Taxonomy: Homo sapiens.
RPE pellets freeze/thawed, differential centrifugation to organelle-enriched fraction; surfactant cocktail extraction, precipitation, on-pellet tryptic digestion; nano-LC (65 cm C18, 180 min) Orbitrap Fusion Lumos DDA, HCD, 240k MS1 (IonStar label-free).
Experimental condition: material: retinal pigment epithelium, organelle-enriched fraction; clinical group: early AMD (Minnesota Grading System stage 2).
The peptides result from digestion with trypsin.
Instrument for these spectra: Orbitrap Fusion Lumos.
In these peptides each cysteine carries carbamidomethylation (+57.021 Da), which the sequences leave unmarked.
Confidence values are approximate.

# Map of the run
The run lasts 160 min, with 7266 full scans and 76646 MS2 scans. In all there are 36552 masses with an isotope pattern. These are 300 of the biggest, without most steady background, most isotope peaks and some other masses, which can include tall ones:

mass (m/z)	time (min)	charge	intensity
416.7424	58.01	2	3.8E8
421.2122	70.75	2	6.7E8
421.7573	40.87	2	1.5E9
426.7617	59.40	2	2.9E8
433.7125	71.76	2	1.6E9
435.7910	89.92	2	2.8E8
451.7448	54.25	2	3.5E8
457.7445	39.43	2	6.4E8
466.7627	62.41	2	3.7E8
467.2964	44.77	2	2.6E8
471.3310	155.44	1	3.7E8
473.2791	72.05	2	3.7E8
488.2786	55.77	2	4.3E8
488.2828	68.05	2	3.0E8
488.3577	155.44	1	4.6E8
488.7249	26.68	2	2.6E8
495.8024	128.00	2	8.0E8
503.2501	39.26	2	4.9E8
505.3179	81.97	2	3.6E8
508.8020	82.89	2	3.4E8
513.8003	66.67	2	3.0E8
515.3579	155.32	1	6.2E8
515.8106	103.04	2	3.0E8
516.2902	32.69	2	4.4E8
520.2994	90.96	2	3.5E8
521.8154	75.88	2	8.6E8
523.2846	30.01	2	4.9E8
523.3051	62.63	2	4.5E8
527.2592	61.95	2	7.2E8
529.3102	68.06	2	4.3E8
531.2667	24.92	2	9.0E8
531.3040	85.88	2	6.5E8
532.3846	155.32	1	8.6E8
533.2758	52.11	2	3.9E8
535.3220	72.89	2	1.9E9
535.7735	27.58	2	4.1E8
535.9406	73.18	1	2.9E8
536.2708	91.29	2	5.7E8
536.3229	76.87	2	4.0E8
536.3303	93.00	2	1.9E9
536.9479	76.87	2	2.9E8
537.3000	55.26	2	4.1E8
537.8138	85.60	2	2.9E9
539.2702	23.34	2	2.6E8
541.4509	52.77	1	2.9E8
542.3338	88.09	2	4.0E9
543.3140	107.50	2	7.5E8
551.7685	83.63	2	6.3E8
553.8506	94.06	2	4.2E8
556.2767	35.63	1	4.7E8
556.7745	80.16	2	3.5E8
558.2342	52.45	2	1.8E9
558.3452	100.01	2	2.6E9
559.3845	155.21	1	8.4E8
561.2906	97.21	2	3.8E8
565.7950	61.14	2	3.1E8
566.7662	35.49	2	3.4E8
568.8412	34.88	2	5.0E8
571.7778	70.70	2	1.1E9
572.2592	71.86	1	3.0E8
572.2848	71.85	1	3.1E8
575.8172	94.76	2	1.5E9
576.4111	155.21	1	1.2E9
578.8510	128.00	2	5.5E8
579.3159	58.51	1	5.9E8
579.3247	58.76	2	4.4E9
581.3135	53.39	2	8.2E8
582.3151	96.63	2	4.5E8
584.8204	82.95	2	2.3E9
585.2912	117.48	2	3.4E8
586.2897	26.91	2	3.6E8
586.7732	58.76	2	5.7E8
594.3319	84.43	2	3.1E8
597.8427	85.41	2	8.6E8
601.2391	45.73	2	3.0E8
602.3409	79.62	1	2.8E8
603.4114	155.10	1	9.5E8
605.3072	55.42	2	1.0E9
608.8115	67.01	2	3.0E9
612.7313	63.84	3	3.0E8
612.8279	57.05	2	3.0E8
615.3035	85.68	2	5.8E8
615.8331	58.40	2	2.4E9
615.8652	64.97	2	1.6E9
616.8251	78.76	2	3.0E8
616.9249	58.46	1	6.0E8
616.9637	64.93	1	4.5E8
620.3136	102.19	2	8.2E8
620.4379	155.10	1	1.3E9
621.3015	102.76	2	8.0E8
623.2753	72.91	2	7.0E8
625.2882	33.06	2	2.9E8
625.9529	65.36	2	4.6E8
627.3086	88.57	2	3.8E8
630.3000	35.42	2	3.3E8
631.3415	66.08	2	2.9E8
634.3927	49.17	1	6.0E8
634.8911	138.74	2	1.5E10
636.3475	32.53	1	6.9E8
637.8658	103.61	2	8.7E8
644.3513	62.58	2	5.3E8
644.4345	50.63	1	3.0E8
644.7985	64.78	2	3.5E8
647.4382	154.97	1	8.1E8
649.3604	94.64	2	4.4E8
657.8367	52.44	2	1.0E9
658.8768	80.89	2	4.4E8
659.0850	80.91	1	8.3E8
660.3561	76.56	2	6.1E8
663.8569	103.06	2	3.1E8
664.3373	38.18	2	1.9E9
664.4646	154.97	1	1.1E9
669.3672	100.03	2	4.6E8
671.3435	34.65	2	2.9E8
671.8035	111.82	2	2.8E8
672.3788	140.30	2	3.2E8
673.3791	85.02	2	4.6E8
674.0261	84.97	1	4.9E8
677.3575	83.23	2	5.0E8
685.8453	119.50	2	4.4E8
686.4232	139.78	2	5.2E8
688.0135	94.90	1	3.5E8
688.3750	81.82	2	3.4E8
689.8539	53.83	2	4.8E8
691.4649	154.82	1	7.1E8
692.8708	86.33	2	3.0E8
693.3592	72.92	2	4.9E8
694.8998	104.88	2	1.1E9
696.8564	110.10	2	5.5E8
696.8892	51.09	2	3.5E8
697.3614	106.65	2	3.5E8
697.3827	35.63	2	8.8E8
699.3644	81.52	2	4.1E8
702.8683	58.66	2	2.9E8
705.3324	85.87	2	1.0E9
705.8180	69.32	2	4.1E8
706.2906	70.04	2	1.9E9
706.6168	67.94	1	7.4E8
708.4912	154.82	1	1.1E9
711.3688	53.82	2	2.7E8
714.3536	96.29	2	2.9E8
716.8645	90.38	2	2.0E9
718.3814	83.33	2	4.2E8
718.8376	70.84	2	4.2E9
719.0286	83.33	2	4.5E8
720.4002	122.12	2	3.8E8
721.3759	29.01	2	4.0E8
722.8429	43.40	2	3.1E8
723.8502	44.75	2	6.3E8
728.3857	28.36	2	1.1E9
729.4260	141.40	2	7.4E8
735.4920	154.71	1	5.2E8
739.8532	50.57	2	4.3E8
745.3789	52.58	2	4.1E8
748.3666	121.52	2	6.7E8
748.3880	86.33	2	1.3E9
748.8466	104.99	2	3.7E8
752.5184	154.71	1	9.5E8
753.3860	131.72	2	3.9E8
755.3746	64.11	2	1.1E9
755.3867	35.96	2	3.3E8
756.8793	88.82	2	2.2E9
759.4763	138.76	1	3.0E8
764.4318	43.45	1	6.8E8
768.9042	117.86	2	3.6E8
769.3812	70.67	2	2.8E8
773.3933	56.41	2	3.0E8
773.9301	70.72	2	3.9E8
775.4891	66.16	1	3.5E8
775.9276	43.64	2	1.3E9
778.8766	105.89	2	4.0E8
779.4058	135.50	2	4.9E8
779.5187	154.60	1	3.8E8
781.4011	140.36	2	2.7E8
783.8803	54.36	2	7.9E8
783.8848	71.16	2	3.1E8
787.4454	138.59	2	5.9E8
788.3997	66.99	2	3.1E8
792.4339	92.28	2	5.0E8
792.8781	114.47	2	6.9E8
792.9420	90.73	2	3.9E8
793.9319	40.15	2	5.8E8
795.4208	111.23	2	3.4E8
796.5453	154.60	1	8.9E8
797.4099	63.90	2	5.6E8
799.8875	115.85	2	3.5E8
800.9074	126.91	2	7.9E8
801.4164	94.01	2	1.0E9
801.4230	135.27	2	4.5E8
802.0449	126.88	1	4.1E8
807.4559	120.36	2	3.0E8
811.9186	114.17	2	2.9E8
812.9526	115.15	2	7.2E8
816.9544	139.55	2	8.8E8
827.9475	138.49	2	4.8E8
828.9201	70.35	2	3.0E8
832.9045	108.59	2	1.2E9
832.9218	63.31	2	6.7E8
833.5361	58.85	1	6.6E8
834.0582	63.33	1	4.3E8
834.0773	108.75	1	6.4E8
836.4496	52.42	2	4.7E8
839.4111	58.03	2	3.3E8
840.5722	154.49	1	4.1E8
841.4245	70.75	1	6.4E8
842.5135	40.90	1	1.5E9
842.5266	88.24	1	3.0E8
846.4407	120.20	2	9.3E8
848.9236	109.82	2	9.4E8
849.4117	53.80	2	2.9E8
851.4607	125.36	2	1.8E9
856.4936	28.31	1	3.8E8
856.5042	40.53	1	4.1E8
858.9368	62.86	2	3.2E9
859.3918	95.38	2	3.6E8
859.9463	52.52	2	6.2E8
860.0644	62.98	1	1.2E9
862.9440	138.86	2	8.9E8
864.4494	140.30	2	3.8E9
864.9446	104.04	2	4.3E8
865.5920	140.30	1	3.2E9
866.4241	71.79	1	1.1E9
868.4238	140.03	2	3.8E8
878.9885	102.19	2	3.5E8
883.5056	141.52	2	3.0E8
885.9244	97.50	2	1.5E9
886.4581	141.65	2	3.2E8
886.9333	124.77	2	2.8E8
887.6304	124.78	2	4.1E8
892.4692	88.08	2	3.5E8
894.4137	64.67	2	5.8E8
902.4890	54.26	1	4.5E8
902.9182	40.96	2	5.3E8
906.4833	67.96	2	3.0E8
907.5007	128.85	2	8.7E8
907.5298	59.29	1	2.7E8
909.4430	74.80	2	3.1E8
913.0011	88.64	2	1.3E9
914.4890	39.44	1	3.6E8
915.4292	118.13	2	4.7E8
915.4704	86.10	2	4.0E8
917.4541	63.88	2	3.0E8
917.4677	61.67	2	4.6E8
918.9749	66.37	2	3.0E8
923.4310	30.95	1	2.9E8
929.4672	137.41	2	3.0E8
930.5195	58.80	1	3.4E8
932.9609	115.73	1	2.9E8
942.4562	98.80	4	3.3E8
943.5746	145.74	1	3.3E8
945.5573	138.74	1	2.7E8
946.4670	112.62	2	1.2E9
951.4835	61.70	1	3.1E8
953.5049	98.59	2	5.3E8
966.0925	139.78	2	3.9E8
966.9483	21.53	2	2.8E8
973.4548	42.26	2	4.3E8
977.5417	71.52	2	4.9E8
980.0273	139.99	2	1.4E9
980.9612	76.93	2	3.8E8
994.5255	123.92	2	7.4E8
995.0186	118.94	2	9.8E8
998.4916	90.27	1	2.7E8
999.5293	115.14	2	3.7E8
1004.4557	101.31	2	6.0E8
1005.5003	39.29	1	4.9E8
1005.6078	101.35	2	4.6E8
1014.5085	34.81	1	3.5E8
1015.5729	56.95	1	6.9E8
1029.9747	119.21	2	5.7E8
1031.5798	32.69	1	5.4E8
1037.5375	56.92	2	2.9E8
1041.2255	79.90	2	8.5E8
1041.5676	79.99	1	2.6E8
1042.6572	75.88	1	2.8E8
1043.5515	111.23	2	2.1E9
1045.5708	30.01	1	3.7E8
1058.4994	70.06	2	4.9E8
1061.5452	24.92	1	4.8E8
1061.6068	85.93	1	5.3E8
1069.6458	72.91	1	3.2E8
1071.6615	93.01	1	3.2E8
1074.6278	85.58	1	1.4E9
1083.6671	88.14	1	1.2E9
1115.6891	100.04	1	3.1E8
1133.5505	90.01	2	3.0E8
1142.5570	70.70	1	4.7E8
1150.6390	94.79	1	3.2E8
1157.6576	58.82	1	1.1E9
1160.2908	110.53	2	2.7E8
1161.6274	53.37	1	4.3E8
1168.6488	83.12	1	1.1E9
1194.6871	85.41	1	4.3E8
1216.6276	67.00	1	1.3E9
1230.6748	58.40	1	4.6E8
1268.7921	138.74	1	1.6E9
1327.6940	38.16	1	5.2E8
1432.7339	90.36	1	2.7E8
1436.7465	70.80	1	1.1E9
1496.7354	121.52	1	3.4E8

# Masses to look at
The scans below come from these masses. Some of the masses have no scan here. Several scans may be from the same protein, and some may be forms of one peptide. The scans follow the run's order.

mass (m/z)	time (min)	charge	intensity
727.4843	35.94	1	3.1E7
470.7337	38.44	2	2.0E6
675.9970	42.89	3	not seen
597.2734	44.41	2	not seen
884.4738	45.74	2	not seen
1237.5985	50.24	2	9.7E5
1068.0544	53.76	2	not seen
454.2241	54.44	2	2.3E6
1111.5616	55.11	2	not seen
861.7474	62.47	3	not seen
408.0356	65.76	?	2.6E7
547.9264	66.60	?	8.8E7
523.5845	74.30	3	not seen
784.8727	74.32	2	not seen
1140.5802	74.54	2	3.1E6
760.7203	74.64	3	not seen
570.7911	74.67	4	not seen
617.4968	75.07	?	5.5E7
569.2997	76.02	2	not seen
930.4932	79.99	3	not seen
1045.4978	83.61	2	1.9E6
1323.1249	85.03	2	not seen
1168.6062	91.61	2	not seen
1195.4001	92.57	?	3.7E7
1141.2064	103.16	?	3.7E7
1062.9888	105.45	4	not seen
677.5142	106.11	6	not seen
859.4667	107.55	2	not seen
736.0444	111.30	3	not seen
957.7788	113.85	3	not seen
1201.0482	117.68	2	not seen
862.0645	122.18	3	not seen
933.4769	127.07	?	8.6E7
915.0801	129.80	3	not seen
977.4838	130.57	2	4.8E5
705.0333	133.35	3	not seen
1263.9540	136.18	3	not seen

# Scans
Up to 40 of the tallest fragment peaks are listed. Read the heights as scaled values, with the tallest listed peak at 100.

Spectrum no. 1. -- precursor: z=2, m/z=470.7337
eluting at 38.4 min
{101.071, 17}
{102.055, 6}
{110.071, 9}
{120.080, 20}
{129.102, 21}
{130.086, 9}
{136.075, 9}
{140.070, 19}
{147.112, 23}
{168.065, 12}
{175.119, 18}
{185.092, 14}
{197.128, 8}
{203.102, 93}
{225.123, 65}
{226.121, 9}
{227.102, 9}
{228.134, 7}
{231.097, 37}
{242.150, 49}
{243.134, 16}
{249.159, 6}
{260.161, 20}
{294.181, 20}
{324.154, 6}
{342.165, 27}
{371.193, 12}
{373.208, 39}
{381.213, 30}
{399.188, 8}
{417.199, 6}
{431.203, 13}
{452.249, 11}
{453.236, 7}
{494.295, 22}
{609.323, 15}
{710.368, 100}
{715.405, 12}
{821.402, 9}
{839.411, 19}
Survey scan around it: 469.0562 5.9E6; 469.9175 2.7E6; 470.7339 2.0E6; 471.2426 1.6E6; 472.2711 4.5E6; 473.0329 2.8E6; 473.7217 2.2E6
Matches:
* TETDLSFK, 0.98
Protein: Proto-oncogene tyrosine-protein kinase Src (SRC, P12931)
Identified fragments:
147.112	y1
294.181	y2
381.213	y3
494.295	y4
609.323	y5
710.368	y6
839.411	y7
231.097	b2
129.102	y1-H2O
130.086	y1-NH3
821.402	y7-H2O
203.102	a2
417.199	internal TDLS
102.055	imm(E)
120.080	imm(F)

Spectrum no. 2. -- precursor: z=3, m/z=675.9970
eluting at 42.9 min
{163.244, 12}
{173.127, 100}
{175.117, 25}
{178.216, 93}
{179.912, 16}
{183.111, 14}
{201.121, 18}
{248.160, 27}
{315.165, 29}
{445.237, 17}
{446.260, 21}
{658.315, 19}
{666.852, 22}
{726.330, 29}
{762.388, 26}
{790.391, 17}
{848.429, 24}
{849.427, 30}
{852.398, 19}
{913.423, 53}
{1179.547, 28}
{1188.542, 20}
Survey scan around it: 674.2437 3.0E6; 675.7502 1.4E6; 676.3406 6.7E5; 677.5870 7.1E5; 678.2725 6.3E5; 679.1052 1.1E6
Matches:
* SINFLHQVCHDQTPTTK, 0.90
Protein: Gamma-tubulin complex component 3 (TUBGCP3, Q96CW5)
Identified fragments:
248.160	y2
446.260	y4
790.391	y7
726.330	y12++
913.423	y15++
201.121	b2
315.165	b3
183.111	b2-H2O
173.127	a2

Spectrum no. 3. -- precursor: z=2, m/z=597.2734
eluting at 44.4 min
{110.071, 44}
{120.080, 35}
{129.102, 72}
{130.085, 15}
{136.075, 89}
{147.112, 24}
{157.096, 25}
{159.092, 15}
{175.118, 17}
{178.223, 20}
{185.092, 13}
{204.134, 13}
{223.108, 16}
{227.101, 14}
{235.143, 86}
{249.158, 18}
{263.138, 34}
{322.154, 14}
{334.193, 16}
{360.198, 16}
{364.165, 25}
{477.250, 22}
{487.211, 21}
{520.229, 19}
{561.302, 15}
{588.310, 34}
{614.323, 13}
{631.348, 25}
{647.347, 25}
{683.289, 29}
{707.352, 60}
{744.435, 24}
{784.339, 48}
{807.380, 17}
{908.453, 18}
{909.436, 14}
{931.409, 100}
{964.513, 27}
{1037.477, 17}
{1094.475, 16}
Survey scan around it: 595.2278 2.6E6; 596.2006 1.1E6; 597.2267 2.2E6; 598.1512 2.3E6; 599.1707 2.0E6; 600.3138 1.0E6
Matches:
* VYFTYCGQR, 0.99
Protein: Probable E3 ubiquitin-protein ligase HECTD4 (HECTD4, Q9Y4D8)
Identified fragments:
175.118	y1
360.198	y3
520.229	y4
683.289	y5
784.339	y6
931.409	y7
1094.475	y8
263.138	b2
235.143	a2
120.080	imm(F)
136.075	imm(Y)

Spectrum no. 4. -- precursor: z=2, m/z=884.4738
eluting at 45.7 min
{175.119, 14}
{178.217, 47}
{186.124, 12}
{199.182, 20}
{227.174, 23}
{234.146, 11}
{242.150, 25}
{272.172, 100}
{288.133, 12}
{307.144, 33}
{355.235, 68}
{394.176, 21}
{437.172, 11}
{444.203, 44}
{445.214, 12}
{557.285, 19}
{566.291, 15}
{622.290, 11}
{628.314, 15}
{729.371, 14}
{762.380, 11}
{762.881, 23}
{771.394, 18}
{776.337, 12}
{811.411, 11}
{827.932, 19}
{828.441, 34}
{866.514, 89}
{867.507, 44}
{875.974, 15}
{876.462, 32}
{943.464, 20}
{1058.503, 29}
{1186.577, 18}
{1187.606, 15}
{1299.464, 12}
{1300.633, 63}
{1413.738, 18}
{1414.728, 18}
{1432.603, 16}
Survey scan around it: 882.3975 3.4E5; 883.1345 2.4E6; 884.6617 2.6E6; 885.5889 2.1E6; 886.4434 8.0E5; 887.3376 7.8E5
Matches:
* ILQINKDDVTALHCK, 0.99
Protein: Signal recognition particle subunit SRP72 (SRP72, O76094)
Identified fragments:
307.144	y2
444.203	y3
557.285	y4
628.314	y5
729.371	y6
828.441	y7
943.464	y8
1058.503	y9
1186.577	y10
1300.633	y11
1413.738	y12
771.394	y13++
827.932	y14++
227.174	b2
355.235	b3
811.411	b14++
762.380	y13-H2O++
762.881	y13-NH3++
199.182	a2
875.974	precursor-NH3++
242.150	internal LQ

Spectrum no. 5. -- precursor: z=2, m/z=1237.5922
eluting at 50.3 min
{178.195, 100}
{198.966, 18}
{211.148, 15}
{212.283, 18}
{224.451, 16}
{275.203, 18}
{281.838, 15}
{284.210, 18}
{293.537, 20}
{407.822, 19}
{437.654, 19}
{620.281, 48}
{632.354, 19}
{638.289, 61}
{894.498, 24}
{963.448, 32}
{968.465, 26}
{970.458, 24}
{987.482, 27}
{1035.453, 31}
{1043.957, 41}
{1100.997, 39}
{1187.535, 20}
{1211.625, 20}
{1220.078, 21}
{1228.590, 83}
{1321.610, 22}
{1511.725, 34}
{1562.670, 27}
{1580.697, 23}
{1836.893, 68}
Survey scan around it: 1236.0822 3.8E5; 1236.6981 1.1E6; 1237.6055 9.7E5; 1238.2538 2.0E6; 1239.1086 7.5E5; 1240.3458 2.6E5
Matches:
* ENGVTHPIDYHTTDYVDEIKK, 0.90
Protein: Synaptic vesicle membrane protein VAT-1 homolog (VAT1, Q99536)
Identified fragments:
275.203	y2
632.354	y5
894.498	y7
1211.625	y10
1511.725	y12
1836.893	y15
987.482	y16++
638.289	b6
963.448	b9
1580.697	b14
1043.957	b18++
620.281	b6-H2O
1562.670	b14-H2O
1035.453	b18-NH3++
1228.590	precursor-H2O++

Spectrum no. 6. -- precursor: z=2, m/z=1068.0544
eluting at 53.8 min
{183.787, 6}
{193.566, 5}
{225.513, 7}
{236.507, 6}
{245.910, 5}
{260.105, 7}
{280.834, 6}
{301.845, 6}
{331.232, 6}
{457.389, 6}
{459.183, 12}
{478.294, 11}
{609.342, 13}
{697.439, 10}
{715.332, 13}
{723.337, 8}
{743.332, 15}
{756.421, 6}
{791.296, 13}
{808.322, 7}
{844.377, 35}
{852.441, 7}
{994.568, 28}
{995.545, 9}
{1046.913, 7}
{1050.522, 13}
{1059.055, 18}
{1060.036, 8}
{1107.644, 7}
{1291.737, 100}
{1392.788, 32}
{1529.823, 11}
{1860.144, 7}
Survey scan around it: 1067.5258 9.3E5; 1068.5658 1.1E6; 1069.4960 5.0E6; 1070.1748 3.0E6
Matches:
* VCFAQHTPSLPAESPRPLK, 0.90
Protein: H(+)/Cl(-) exchange transporter 3 (CLCN3, P51790)
Identified fragments:
697.439	y6
994.568	y9
1107.644	y10
1291.737	y12
1392.788	y13
1529.823	y14
260.105	b2
743.332	b6
844.377	b7
756.421	y14-H2O++
715.332	a6
1059.055	precursor-H2O++

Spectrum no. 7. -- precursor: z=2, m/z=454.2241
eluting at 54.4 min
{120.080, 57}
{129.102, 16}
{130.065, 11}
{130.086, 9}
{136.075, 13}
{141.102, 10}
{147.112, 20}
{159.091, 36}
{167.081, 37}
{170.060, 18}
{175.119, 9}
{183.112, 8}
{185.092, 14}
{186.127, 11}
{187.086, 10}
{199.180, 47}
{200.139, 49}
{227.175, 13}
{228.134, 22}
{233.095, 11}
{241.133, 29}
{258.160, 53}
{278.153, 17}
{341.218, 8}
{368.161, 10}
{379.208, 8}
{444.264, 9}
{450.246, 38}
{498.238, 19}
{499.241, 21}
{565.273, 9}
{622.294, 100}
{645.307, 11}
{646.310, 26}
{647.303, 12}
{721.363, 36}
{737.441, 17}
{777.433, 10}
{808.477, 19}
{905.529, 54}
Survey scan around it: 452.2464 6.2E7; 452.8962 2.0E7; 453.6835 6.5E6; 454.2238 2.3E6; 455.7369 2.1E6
Matches:
* WVGDAFGR, 0.99
Protein: H(+)/Cl(-) exchange transporter 3 (CLCN3, P51790)
Identified fragments:
175.119	y1
379.208	y3
450.246	y4
565.273	y5
622.294	y6
721.363	y7
258.160	a2
120.080	imm(F)
159.091	imm(W)

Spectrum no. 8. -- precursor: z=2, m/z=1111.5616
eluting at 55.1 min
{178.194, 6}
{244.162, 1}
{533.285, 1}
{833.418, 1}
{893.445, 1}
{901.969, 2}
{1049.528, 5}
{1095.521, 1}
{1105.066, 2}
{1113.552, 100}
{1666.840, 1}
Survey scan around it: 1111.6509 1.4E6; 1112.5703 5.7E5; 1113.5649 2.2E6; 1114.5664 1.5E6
Matches:
* TLKPGTM[Oxidation]SPEAFLQEAQVMK, 0.55
* another sequence or form, 0.45
Protein: Proto-oncogene tyrosine-protein kinase Src (SRC, P12931), if the peptide is right
Identified fragments:
833.418	y7

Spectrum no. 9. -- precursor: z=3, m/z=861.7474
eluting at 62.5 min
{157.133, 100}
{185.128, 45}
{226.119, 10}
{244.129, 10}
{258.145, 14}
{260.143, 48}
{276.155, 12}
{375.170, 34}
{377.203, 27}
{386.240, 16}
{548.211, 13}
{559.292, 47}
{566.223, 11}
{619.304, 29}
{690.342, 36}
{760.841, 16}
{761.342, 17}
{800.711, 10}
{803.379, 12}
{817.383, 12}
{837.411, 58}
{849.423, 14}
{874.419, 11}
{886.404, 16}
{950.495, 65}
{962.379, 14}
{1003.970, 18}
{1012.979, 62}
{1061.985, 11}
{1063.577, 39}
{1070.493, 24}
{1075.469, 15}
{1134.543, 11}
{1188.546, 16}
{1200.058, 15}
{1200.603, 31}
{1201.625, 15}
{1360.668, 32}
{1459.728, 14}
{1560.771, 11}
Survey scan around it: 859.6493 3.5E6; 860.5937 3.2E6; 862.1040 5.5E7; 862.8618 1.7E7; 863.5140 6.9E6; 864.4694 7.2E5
Matches:
* AIMKDPDDHTVCHLLFANQTEK, 0.99
Protein: NADH-cytochrome b5 reductase 3 (CYB5R3, P00387)
Identified fragments:
276.155	y2
377.203	y3
619.304	y5
690.342	y6
837.411	y7
950.495	y8
1063.577	y9
1360.668	y11
1459.728	y12
1560.771	y13
849.423	y14++
1012.979	y17++
1070.493	y18++
1134.543	y19++
1200.058	y20++
185.128	b2
559.292	b5
886.404	b8
760.841	b13++
817.383	b14++
258.145	y2-H2O
244.129	y4-H2O++
1003.970	y17-H2O++
1061.985	y18-NH3++
157.133	a2
260.143	internal MK
375.170	internal MKD
566.223	internal PDDHT
761.342	b13++ isotope

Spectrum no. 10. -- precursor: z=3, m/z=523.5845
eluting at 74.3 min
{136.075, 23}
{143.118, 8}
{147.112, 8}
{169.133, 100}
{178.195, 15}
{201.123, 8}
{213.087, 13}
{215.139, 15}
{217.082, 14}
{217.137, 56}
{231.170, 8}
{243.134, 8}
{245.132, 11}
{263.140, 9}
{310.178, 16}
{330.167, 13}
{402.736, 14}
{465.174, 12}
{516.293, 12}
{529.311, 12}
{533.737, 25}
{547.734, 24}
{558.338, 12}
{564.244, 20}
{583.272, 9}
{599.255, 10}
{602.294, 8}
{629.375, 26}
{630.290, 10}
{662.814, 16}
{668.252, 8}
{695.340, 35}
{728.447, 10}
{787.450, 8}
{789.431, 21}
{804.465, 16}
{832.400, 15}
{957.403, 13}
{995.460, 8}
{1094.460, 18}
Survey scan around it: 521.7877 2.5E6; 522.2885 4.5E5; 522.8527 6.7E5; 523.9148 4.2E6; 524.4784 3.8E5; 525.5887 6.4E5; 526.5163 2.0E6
Matches:
* LMSELYHPDDHVL, 0.90
Protein: Translation initiation factor eIF2B subunit beta (EIF2B2, P49770)
Identified fragments:
231.170	y2
695.340	y6
832.400	y7
995.460	y8
662.814	y11++
245.132	b2
217.137	a2
330.167	internal SEL
465.174	internal HPDD
564.244	internal PDDHV
136.075	imm(Y)

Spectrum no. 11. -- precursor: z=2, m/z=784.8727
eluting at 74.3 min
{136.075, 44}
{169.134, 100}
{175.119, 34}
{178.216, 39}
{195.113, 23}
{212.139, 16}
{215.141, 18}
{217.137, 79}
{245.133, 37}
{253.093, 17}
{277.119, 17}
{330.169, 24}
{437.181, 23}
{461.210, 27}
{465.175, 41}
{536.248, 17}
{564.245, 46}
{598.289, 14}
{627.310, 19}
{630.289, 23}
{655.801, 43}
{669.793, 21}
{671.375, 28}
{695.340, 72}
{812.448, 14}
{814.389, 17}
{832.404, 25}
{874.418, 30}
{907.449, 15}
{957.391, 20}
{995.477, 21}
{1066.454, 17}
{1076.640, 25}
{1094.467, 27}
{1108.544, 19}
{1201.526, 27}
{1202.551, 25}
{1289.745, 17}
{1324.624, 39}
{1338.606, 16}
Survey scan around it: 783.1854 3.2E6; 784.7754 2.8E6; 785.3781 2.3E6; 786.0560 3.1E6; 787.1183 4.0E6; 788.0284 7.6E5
Same neutral mass as scan 10, at another charge and at about the same time. Shared peaks include that scan's b2, y6, y7 and y8.
Matches:
* LMSELYHPDDHVL, 0.99
Protein: Translation initiation factor eIF2B subunit beta (EIF2B2, P49770)
Identified fragments:
598.289	y5
695.340	y6
832.404	y7
995.477	y8
1108.544	y9
1324.624	y11
245.133	b2
461.210	b4
874.418	b7
1201.526	b10
1338.606	b11
669.793	b11++
814.389	y7-H2O
217.137	a2
330.169	internal SEL
465.175	internal HPDD
564.245	internal PDDHV
136.075	imm(Y)

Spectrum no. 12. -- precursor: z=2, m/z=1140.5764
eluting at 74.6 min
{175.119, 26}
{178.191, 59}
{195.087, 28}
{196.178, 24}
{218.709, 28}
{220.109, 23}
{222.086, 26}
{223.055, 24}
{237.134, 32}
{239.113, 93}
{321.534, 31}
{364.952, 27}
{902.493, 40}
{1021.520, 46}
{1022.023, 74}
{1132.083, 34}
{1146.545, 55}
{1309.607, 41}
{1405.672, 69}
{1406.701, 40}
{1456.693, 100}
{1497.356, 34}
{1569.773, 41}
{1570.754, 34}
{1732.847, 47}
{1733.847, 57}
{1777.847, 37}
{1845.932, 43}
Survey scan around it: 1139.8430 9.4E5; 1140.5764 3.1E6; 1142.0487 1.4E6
Matches:
* THPVLYLFYEDMKENPKR, 0.99
Protein: Sulfotransferase 1A1 (SULT1A1, P50225) (or a close relative)
Identified fragments:
175.119	y1
902.493	y7
1146.545	y9
1309.607	y10
1456.693	y11
1569.773	y12
1732.847	y13
1845.932	y14
1021.520	y16++
239.113	b2
1132.083	precursor-NH3++
1022.023	y16++ isotope
1733.847	y13 isotope

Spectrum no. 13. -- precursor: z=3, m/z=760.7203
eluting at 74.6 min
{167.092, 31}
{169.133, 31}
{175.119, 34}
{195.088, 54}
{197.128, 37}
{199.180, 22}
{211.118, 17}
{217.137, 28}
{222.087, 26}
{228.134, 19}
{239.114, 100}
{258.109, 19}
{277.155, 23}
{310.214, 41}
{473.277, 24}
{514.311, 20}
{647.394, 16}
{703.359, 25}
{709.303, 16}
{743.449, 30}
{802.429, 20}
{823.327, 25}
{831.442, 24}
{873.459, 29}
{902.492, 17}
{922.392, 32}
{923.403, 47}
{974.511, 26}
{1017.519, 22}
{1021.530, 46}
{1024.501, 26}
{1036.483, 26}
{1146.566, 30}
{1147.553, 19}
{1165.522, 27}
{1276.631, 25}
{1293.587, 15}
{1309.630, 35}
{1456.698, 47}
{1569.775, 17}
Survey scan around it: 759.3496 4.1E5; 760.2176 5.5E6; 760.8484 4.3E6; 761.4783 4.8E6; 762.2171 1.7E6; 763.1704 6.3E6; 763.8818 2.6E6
Same neutral mass as scan 12, at another charge and at about the same time. The peaks in common include that scan's b2, y1, y7, y9, y10, y11, y12 and y16++.
Matches:
* THPVLYLFYEDMKENPKR, 0.99
Protein: Sulfotransferase 1A1 (SULT1A1, P50225) (or a close relative)
Identified fragments:
175.119	y1
514.311	y4
902.492	y7
1017.519	y8
1146.566	y9
1309.630	y10
1456.698	y11
1569.775	y12
1021.530	y16++
239.114	b2
211.118	a2
310.214	internal PVL
473.277	internal PVLY

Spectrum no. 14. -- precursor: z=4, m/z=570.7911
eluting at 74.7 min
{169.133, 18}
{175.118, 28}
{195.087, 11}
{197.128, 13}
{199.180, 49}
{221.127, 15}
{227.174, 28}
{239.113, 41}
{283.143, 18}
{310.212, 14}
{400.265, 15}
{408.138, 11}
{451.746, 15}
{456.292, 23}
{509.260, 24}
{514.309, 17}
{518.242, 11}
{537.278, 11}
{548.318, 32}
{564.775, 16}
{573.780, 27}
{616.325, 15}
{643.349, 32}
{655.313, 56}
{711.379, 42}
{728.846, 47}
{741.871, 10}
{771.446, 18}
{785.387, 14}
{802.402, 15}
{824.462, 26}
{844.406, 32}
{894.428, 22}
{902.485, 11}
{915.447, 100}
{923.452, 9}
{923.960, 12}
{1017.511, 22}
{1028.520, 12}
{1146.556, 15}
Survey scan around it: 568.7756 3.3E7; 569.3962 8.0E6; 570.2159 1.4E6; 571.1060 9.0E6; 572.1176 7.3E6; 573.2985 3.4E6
Same neutral mass as scan 12, in a different charge state and at about the same time. The peaks in common include scan 12's b2, y1, y7 and y9.
Matches:
* THPVLYLFYEDMKENPKR, 0.99
Protein: Sulfotransferase 1A1 (SULT1A1, P50225) (or a close relative)
Identified fragments:
175.118	y1
400.265	y3
514.309	y4
643.349	y5
771.446	y6
902.485	y7
451.746	y7++
1017.511	y8
509.260	y8++
1146.556	y9
573.780	y9++
655.313	y10++
728.846	y11++
785.387	y12++
923.452	y14++
239.113	b2
548.318	b5
711.379	b6
824.462	b7
564.775	y9-H2O++
169.133	internal PV-CO
197.128	internal PV
310.212	internal PVL
408.138	internal YED
923.960	y14++ isotope

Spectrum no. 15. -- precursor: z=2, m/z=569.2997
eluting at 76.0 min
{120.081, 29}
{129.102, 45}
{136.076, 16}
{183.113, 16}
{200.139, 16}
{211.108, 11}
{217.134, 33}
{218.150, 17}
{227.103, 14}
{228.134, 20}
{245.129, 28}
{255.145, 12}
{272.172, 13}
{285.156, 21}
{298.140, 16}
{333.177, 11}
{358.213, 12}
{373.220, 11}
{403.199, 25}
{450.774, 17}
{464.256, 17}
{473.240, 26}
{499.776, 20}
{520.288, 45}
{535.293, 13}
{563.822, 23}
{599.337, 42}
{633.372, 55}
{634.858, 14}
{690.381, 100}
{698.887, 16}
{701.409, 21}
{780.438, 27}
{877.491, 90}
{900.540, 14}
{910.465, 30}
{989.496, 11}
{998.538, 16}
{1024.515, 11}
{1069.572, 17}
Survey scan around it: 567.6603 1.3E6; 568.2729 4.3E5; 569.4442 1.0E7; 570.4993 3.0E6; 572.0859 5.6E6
Matches:
* LNGYPFLDAK, 0.99
Protein: H(+)/Cl(-) exchange transporter 3 (CLCN3, P51790)
Identified fragments:
218.150	y2
333.177	y3
690.381	y6
910.465	y8
1024.515	y9
228.134	b2
285.156	b3
129.102	y1-H2O
211.108	b2-NH3
200.139	a2
358.213	internal PFL
473.240	internal PFLD
120.081	imm(F)
136.076	imm(Y)
Further peaks fit a co-eluting peptide: KAPPRPGPVPEAAQPFLFTPR/4 at m/z 569.07, with y2 272.172, y3 373.220, y4 520.288, y5 633.372, y6 780.438, y7 877.491, b9 900.540

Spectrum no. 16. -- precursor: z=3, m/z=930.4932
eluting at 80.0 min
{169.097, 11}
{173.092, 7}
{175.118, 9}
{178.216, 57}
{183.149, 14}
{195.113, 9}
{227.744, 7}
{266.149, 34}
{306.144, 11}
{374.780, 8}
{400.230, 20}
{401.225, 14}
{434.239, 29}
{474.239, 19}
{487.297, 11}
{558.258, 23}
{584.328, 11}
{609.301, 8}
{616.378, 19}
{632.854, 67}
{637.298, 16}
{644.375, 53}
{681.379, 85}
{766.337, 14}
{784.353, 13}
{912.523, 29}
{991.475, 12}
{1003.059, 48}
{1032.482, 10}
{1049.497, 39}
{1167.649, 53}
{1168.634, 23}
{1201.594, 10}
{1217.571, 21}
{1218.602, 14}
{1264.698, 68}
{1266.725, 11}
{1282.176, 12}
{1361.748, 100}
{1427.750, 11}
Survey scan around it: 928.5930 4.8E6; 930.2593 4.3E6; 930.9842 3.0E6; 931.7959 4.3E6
Matches: not identified
Seems to contain ions of: EPPPAYEPPAPAPLPPPSAPSLQPSRK/3 at m/z 930.16, with y4 487.297, b7 784.353, y8 912.523, b10 1049.497, y11 1167.649, y12 1264.698, y13 1361.748

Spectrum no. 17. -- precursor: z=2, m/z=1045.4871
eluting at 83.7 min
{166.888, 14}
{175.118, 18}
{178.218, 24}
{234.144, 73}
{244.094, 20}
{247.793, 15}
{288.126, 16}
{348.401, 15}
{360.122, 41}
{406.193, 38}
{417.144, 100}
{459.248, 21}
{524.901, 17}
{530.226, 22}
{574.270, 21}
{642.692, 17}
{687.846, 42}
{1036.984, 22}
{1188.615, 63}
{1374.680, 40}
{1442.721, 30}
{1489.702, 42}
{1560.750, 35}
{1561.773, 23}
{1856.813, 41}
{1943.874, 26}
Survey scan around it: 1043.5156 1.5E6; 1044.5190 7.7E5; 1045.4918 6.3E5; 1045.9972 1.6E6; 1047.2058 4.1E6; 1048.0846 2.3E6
Matches:
* [Acetyl]-MEGGLADGEPDRTSLLGDSK, 0.90
Protein: Oxysterol-binding protein-related protein 8 (OSBPL8, Q9BZF1)
Identified fragments:
234.144	y2
406.193	y4
1188.615	y11
1374.680	y13
687.846	y13++
1489.702	y14
1560.750	y15
360.122	b3
417.144	b4
530.226	b5
1856.813	b18
1943.874	b19
1036.984	precursor-NH3++
244.094	internal EGG

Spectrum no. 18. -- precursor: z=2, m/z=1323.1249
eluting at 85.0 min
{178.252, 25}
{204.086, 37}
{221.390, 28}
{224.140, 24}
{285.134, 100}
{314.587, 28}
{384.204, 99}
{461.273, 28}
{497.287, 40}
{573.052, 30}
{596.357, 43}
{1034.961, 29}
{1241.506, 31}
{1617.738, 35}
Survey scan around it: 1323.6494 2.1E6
Matches:
* FHVIVAECAPFCQGHEMAVNLSK as its M+1 isotope, 0.90
Protein: Translation initiation factor eIF2B subunit beta (EIF2B2, P49770)
Identified fragments:
461.273	y4
1617.738	y14
285.134	b2
384.204	b3
497.287	b4
596.357	b5

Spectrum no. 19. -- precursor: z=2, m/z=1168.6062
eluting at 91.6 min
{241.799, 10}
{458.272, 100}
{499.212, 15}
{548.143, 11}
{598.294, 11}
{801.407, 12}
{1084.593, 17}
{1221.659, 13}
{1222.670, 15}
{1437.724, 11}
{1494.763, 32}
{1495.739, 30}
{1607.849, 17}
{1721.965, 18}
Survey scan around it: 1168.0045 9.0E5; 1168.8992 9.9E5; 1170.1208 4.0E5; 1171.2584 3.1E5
Matches:
* TEQGTVLIGSEHGLIEVDPVSR, 0.90
Protein: Elongator complex protein 1 (ELP1, O95163)
Identified fragments:
458.272	y4
801.407	y7
1084.593	y10
1221.659	y11
1437.724	y13
1494.763	y14
1607.849	y15
499.212	b5-H2O
598.294	b6-H2O
1222.670	y11 isotope

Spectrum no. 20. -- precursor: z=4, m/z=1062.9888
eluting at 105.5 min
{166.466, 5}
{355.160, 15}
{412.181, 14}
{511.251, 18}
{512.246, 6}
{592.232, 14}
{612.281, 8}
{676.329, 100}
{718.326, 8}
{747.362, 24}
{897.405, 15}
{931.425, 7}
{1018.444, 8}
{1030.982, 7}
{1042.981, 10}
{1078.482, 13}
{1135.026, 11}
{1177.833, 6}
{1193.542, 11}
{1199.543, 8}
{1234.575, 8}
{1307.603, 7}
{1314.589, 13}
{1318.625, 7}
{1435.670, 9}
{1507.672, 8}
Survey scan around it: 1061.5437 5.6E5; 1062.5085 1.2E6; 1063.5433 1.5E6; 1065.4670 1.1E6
Matches:
* KFESINDETELEALCAEIASQHLATESPDSPNKPCCR as its M+2 isotope, 0.60
* another sequence or form, 0.40
Protein: Probable E3 ubiquitin-protein ligase HECTD4 (HECTD4, Q9Y4D8), if the peptide is right
Identified fragments:
592.232	y4
931.425	y7
1018.444	y8
1234.575	y22++
1314.589	y23++
1193.542	b10
1435.670	b12
718.326	b12++

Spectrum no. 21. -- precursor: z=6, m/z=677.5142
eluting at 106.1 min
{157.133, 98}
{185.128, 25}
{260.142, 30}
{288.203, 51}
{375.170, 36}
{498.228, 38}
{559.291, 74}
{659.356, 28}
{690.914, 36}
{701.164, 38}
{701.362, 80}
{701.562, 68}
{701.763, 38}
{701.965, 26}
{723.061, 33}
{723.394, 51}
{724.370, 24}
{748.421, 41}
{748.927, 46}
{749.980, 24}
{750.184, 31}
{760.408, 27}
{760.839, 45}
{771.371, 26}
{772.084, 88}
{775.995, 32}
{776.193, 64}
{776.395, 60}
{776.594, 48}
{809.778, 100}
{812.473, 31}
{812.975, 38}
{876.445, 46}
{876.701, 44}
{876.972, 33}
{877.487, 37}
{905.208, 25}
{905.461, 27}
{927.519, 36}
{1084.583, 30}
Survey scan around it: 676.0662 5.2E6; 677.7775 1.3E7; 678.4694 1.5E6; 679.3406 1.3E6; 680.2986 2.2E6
Relative to scan 9, the neutral mass is about 1476.82 Da heavier. Shared peaks include scan 9's b2, b5 and b13++.
Matches:
* AIMKDPDDHTVCHLLFANQTEKDILLRPELEELR, 0.90
Protein: NADH-cytochrome b5 reductase 3 (CYB5R3, P00387)
Identified fragments:
288.203	y2
690.914	y11++
748.421	y12++
812.473	y13++
927.519	y15++
723.061	y18+++
772.084	y19+++
809.778	y20+++
185.128	b2
559.291	b5
771.371	b7
760.839	b13++
157.133	a2
375.170	internal MKD
723.394	y18+++ isotope
748.927	y12++ isotope
812.975	y13++ isotope

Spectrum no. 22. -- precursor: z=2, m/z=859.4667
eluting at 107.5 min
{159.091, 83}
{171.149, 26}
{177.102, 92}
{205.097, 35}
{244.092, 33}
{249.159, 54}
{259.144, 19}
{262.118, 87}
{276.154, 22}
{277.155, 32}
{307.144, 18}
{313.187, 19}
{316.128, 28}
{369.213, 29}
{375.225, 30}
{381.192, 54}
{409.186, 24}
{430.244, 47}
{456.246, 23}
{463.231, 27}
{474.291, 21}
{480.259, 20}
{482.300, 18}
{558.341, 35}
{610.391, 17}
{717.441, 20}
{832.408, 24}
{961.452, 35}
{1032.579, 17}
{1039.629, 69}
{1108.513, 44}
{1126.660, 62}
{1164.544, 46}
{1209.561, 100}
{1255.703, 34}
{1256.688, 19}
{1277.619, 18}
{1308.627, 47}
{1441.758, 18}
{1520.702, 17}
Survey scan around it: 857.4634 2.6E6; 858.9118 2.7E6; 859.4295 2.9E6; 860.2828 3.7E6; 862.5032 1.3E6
Matches:
* YLWESPSLAIKPWK, 0.90
Protein: Elongator complex protein 1 (ELP1, O95163)
Identified fragments:
430.244	y3
558.341	y4
1039.629	y9
1126.660	y10
1255.703	y11
277.155	b2
463.231	b3
259.144	b2-H2O
249.159	a2
369.213	internal PSLA
482.300	internal PSLAI
610.391	internal PSLAIK
159.091	imm(W)
Further peaks fit a co-eluting peptide: GFGFVTFENEDVVEK/2 at m/z 858.91, with b2 205.097, b3 262.118, y2 276.154, y3 375.225, b4 409.186, y4 474.291, y7 832.408, y8 961.452, y9 1108.513, y10 1209.561, y11 1308.627

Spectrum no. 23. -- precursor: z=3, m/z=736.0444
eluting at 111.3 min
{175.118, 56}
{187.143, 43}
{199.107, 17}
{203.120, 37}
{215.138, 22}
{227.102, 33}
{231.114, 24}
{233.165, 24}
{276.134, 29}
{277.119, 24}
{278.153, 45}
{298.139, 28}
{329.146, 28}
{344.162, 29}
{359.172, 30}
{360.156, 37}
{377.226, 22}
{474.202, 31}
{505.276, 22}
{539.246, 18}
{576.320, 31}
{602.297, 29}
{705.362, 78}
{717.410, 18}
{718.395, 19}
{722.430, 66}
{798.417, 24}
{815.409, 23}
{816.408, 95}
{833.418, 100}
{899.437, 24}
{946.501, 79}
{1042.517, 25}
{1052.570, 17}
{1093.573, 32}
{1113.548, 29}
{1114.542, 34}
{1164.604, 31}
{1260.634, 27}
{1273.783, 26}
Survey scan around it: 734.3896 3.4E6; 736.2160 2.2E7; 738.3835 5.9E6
Matches:
* TLKPGTMSPEAFLQEAQVMK, 0.99
Protein: Proto-oncogene tyrosine-protein kinase Src (SRC, P12931)
Identified fragments:
278.153	y2
377.226	y3
505.276	y4
576.320	y5
705.362	y6
833.418	y7
946.501	y8
1093.573	y9
1164.604	y10
215.138	b2
1042.517	b10
1113.548	b11
1260.634	b12
815.409	y7-H2O
798.417	b8-H2O
187.143	a2
199.107	internal PE-CO
203.120	internal VM-CO
227.102	internal PE
231.114	internal VM
298.139	internal PEA
329.146	internal QEA
359.172	internal QVM
474.202	internal PGTMS
1114.542	b11 isotope

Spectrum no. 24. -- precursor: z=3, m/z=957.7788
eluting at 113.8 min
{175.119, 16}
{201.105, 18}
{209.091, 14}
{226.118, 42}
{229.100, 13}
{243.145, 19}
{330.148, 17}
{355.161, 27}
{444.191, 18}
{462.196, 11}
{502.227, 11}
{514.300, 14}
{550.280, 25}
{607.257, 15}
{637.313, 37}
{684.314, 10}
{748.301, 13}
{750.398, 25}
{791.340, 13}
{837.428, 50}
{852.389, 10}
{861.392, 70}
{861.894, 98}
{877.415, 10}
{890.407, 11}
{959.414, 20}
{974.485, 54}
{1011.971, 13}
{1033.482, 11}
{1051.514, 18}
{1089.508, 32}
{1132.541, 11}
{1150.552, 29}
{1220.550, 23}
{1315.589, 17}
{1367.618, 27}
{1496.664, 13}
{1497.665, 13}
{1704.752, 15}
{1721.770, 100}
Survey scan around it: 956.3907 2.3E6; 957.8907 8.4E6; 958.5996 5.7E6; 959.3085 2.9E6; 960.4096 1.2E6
Matches:
* KNPMTNYTTVPQEFMDHSISPFMR, 0.99
Protein: Sulfotransferase 1A1 (SULT1A1, P50225)
Identified fragments:
175.119	y1
550.280	y4
637.313	y5
750.398	y6
837.428	y7
974.485	y8
1089.508	y9
1220.550	y10
1367.618	y11
684.314	y11++
1496.664	y12
1721.770	y14
861.392	y14++
1011.971	y17++
243.145	b2
1150.552	b10
1704.752	y14-NH3
852.389	y14-H2O++
226.118	b2-NH3
1033.482	b9-H2O
1132.541	b10-H2O
201.105	internal PM-CO
229.100	internal PM
330.148	internal PMT
355.161	internal PQE
444.191	internal NPMT
502.227	internal PQEF
607.257	internal PMTNY
748.301	internal PQEFMD
861.894	y14++ isotope
1497.665	y12 isotope

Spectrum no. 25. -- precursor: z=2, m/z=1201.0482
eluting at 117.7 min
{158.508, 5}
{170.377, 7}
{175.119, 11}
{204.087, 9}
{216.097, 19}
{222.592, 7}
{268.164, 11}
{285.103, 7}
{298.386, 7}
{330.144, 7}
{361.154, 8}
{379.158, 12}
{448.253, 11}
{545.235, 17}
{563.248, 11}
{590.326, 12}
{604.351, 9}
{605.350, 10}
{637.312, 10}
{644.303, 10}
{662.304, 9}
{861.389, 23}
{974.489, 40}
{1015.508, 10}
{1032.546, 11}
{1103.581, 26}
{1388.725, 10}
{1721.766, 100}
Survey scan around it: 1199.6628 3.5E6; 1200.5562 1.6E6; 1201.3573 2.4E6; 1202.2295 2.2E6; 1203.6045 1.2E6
Compared with scan 24, this peptide measures about 470.23 Da lighter. Shared peaks include that scan's y1, y5, y8, y14 and y14++.
Matches:
* TNYTTVPQEFMDHSISPFMR, 0.90
Protein: Sulfotransferase 1A1 (SULT1A1, P50225)
Identified fragments:
175.119	y1
637.312	y5
974.489	y8
1721.766	y14
861.389	y14++
216.097	b2
379.158	b3
361.154	b3-H2O
563.248	b5-H2O
662.304	b6-H2O

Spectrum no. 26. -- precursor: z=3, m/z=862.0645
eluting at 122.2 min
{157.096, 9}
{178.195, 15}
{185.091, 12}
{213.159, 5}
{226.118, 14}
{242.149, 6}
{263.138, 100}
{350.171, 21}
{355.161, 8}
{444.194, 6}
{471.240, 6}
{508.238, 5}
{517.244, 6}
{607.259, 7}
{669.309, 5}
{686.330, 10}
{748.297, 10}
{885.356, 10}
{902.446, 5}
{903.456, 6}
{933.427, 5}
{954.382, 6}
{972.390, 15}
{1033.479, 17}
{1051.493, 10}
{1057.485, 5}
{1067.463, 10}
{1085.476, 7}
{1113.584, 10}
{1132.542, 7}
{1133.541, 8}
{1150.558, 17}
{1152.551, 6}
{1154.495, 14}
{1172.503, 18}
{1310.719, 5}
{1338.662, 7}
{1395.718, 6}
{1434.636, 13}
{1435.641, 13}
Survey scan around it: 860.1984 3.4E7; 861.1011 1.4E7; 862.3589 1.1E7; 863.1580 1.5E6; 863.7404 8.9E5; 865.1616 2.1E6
Compared with scan 24, the neutral mass is about 287.14 Da lighter. Recurring here: that scan's b10. Shifted by that mass: that scan's y4 to 263.138 (y2 here), y5 to 350.171 (y3 here), y10 to 933.427 (y8 here), y14 to 1434.636 (y12 here).
Matches:
* KNPMTNYTTVPQEFMDHSISPF, 0.90
Protein: Sulfotransferase 1A1 (SULT1A1, P50225)
Identified fragments:
263.138	y2
350.171	y3
933.427	y8
1434.636	y12
1057.485	y18++
471.240	b4
686.330	b6
1051.493	b9
1150.558	b10
226.118	b2-NH3
669.309	b6-NH3
1033.479	b9-H2O
517.244	b9-H2O++
1132.542	b10-H2O
1133.541	b10-NH3
157.096	internal SP-CO
185.091	internal SP
355.161	internal PQE
444.194	internal NPMT
607.259	internal PMTNY
748.297	internal PQEFMD
1435.641	y12 isotope

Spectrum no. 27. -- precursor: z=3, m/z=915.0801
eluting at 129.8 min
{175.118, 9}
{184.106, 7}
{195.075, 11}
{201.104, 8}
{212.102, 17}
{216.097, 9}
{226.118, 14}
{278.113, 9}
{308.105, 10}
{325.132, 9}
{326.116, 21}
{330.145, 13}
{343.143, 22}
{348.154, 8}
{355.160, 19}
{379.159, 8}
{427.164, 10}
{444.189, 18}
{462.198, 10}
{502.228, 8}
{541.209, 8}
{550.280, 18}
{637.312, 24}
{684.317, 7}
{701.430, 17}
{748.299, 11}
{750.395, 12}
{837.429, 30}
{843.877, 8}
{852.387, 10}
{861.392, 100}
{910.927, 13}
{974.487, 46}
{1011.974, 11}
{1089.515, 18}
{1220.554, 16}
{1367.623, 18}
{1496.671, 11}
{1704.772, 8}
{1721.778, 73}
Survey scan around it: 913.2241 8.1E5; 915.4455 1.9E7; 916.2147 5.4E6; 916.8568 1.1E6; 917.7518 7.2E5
Relative to scan 24, the neutral mass is about 128.10 Da lighter. The peaks in common include scan 24's y9, y10, y11, y11++, y12, y14, y14++ and y17++.
Matches:
* NPMTNYTTVPQEFMDHSISPFMR, 0.99
Protein: Sulfotransferase 1A1 (SULT1A1, P50225)
Identified fragments:
175.118	y1
550.280	y4
637.312	y5
750.395	y6
837.429	y7
974.487	y8
1089.515	y9
1220.554	y10
1367.623	y11
684.317	y11++
1496.671	y12
1721.778	y14
861.392	y14++
910.927	y15++
1011.974	y17++
212.102	b2
343.143	b3
444.189	b4
852.387	y14-H2O++
195.075	b2-NH3
325.132	b3-H2O
326.116	b3-NH3
427.164	b4-NH3
541.209	b5-NH3
184.106	a2
216.097	internal TN
226.118	internal PQ
278.113	internal NY
330.145	internal PMT
355.160	internal PQE
379.159	internal TNY
502.228	internal PQEF
748.299	internal PQEFMD

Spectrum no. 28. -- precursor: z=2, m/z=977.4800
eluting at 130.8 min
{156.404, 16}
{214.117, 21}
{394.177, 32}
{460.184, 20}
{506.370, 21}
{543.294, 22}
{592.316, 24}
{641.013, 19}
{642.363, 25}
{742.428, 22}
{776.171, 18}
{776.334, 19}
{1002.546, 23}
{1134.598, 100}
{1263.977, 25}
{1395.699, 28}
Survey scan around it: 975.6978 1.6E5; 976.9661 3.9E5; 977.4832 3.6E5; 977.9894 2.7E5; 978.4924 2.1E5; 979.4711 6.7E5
Matches:
* VNMDVNFPGAAFVVVSCK, 0.90
Protein: Probable E3 ubiquitin-protein ligase HECTD4 (HECTD4, Q9Y4D8)
Identified fragments:
394.177	y3
592.316	y5
1134.598	y11
1395.699	y13
214.117	b2
460.184	b4
543.294	internal PGAAFV

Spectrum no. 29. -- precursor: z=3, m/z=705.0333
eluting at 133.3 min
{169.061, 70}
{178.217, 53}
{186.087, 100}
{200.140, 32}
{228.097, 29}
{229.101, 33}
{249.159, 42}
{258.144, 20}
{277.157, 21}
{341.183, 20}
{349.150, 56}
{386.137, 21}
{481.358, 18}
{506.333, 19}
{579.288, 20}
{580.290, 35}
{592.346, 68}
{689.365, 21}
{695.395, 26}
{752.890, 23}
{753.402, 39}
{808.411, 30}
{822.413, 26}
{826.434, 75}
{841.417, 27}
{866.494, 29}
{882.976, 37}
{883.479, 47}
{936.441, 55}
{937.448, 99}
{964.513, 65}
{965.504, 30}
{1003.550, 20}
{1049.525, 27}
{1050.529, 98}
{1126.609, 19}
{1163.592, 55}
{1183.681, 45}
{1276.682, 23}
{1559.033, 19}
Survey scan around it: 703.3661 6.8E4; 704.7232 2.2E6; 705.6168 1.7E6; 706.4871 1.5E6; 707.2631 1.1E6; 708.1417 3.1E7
Matches:
* GQYLFDLLCHHLNLLEK, 0.99
Protein: FERM domain-containing protein 5 (FRMD5, Q7Z6J6)
Identified fragments:
866.494	y7
1003.550	y8
1163.592	y9
1276.682	y10
695.395	y11++
752.890	y12++
826.434	y13++
882.976	y14++
964.513	y15++
186.087	b2
349.150	b3
258.144	y2-H2O
169.061	b2-NH3
883.479	y14++ isotope

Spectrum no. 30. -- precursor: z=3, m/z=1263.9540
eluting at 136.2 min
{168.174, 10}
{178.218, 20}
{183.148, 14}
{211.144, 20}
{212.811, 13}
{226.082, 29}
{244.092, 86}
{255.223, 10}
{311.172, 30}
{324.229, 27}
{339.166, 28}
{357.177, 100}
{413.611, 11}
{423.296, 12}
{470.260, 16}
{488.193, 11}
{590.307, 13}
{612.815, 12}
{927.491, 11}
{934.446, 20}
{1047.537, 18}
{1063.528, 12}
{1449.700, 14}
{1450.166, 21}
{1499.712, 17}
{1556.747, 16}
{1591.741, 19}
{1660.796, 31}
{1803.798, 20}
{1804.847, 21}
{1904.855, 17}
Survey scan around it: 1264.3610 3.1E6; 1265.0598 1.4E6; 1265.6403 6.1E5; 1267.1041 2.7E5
Matches:
* ENIIPLLVTSNSDQFLTTPDGDEKDITQDNSELK, 0.90
Protein: Transmembrane anterior posterior transformation protein 1 homolog (TAPT1, Q6NXT6)
Identified fragments:
590.307	y5
934.446	y8
1047.537	y9
1591.741	y14
1803.798	y16
1904.855	y17
1660.796	y30++
244.092	b2
357.177	b3
470.260	b4
226.082	b2-H2O
339.166	b3-H2O
183.148	internal IP-CO
211.144	internal IP
324.229	internal IIP
423.296	internal PLLV

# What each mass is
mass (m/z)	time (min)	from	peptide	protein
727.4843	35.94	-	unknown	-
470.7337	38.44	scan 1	TETDLSFK	SRC
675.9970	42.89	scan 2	SINFLHQVCHDQTPTTK	TUBGCP3
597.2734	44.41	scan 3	VYFTYCGQR	HECTD4
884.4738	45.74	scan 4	ILQINKDDVTALHCK	SRP72
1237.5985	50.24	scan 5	ENGVTHPIDYHTTDYVDEIKK	VAT1
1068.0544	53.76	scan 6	VCFAQHTPSLPAESPRPLK	CLCN3
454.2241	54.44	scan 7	WVGDAFGR	CLCN3
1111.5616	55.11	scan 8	TLKPGTM[Oxidation]SPEAFLQEAQVMK (uncertain)	SRC, if the peptide is right
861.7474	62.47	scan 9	AIMKDPDDHTVCHLLFANQTEK	CYB5R3
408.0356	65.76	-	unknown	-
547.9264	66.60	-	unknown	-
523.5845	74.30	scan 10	LMSELYHPDDHVL	EIF2B2
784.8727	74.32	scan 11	LMSELYHPDDHVL	EIF2B2
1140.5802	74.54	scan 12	THPVLYLFYEDMKENPKR	SULT1A1 (or a close relative)
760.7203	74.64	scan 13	THPVLYLFYEDMKENPKR	SULT1A1 (or a close relative)
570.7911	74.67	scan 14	THPVLYLFYEDMKENPKR	SULT1A1 (or a close relative)
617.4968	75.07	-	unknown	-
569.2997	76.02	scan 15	LNGYPFLDAK	CLCN3
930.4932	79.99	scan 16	unknown	-
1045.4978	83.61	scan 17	[Acetyl]-MEGGLADGEPDRTSLLGDSK	OSBPL8
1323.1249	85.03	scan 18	FHVIVAECAPFCQGHEMAVNLSK as its M+1 isotope	EIF2B2
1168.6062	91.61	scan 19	TEQGTVLIGSEHGLIEVDPVSR	ELP1
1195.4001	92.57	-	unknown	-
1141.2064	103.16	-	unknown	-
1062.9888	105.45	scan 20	KFESINDETELEALCAEIASQHLATESPDSPNKPCCR as its M+2 isotope (uncertain)	HECTD4, if the peptide is right
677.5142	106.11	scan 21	AIMKDPDDHTVCHLLFANQTEKDILLRPELEELR	CYB5R3
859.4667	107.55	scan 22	YLWESPSLAIKPWK	ELP1
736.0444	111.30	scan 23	TLKPGTMSPEAFLQEAQVMK	SRC
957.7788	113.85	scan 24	KNPMTNYTTVPQEFMDHSISPFMR	SULT1A1
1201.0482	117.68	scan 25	TNYTTVPQEFMDHSISPFMR	SULT1A1
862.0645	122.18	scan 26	KNPMTNYTTVPQEFMDHSISPF	SULT1A1
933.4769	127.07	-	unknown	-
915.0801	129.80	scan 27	NPMTNYTTVPQEFMDHSISPFMR	SULT1A1
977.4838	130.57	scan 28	VNMDVNFPGAAFVVVSCK	HECTD4
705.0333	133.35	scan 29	GQYLFDLLCHHLNLLEK	FRMD5
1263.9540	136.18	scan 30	ENIIPLLVTSNSDQFLTTPDGDEKDITQDNSELK	TAPT1

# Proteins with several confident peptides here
- Scans 1 and 23: 2 peptides of Proto-oncogene tyrosine-protein kinase Src (SRC, P12931). These scans cover residues 99-106 and 299-318 of its 536 residues. Scan 8 may belong here too.
- Scans 3 and 28: 2 peptides of Probable E3 ubiquitin-protein ligase HECTD4 (HECTD4, Q9Y4D8). These scans cover residues 2092-2100 and 2581-2598 of its 3996 residues. Scan 20 may belong here too.
- Scans 6, 7 and 15: 3 peptides of H(+)/Cl(-) exchange transporter 3 (CLCN3, P51790). These scans cover residues 619-626, 636-645 and 732-750 of its 818 residues.
- Scans 9 and 21: 2 peptides of NADH-cytochrome b5 reductase 3 (CYB5R3, P00387). These scans cover residues 193-226 of its 301 residues.
- Scans 10, 11 and 18: 2 peptides of Translation initiation factor eIF2B subunit beta (EIF2B2, P49770). These scans cover residues 187-209 and 339-351 of its 351 residues.
- Scans 12, 13, 14, 24, 25, 26 and 27: 5 peptides of Sulfotransferase 1A1 (SULT1A1, P50225). These scans cover residues 185-202 and 234-257 of its 295 residues. 1 of the peptides could also come from a close relative.
- Scans 19 and 22: 2 peptides of Elongator complex protein 1 (ELP1, O95163). These scans cover residues 28-49 and 581-594 of its 1332 residues.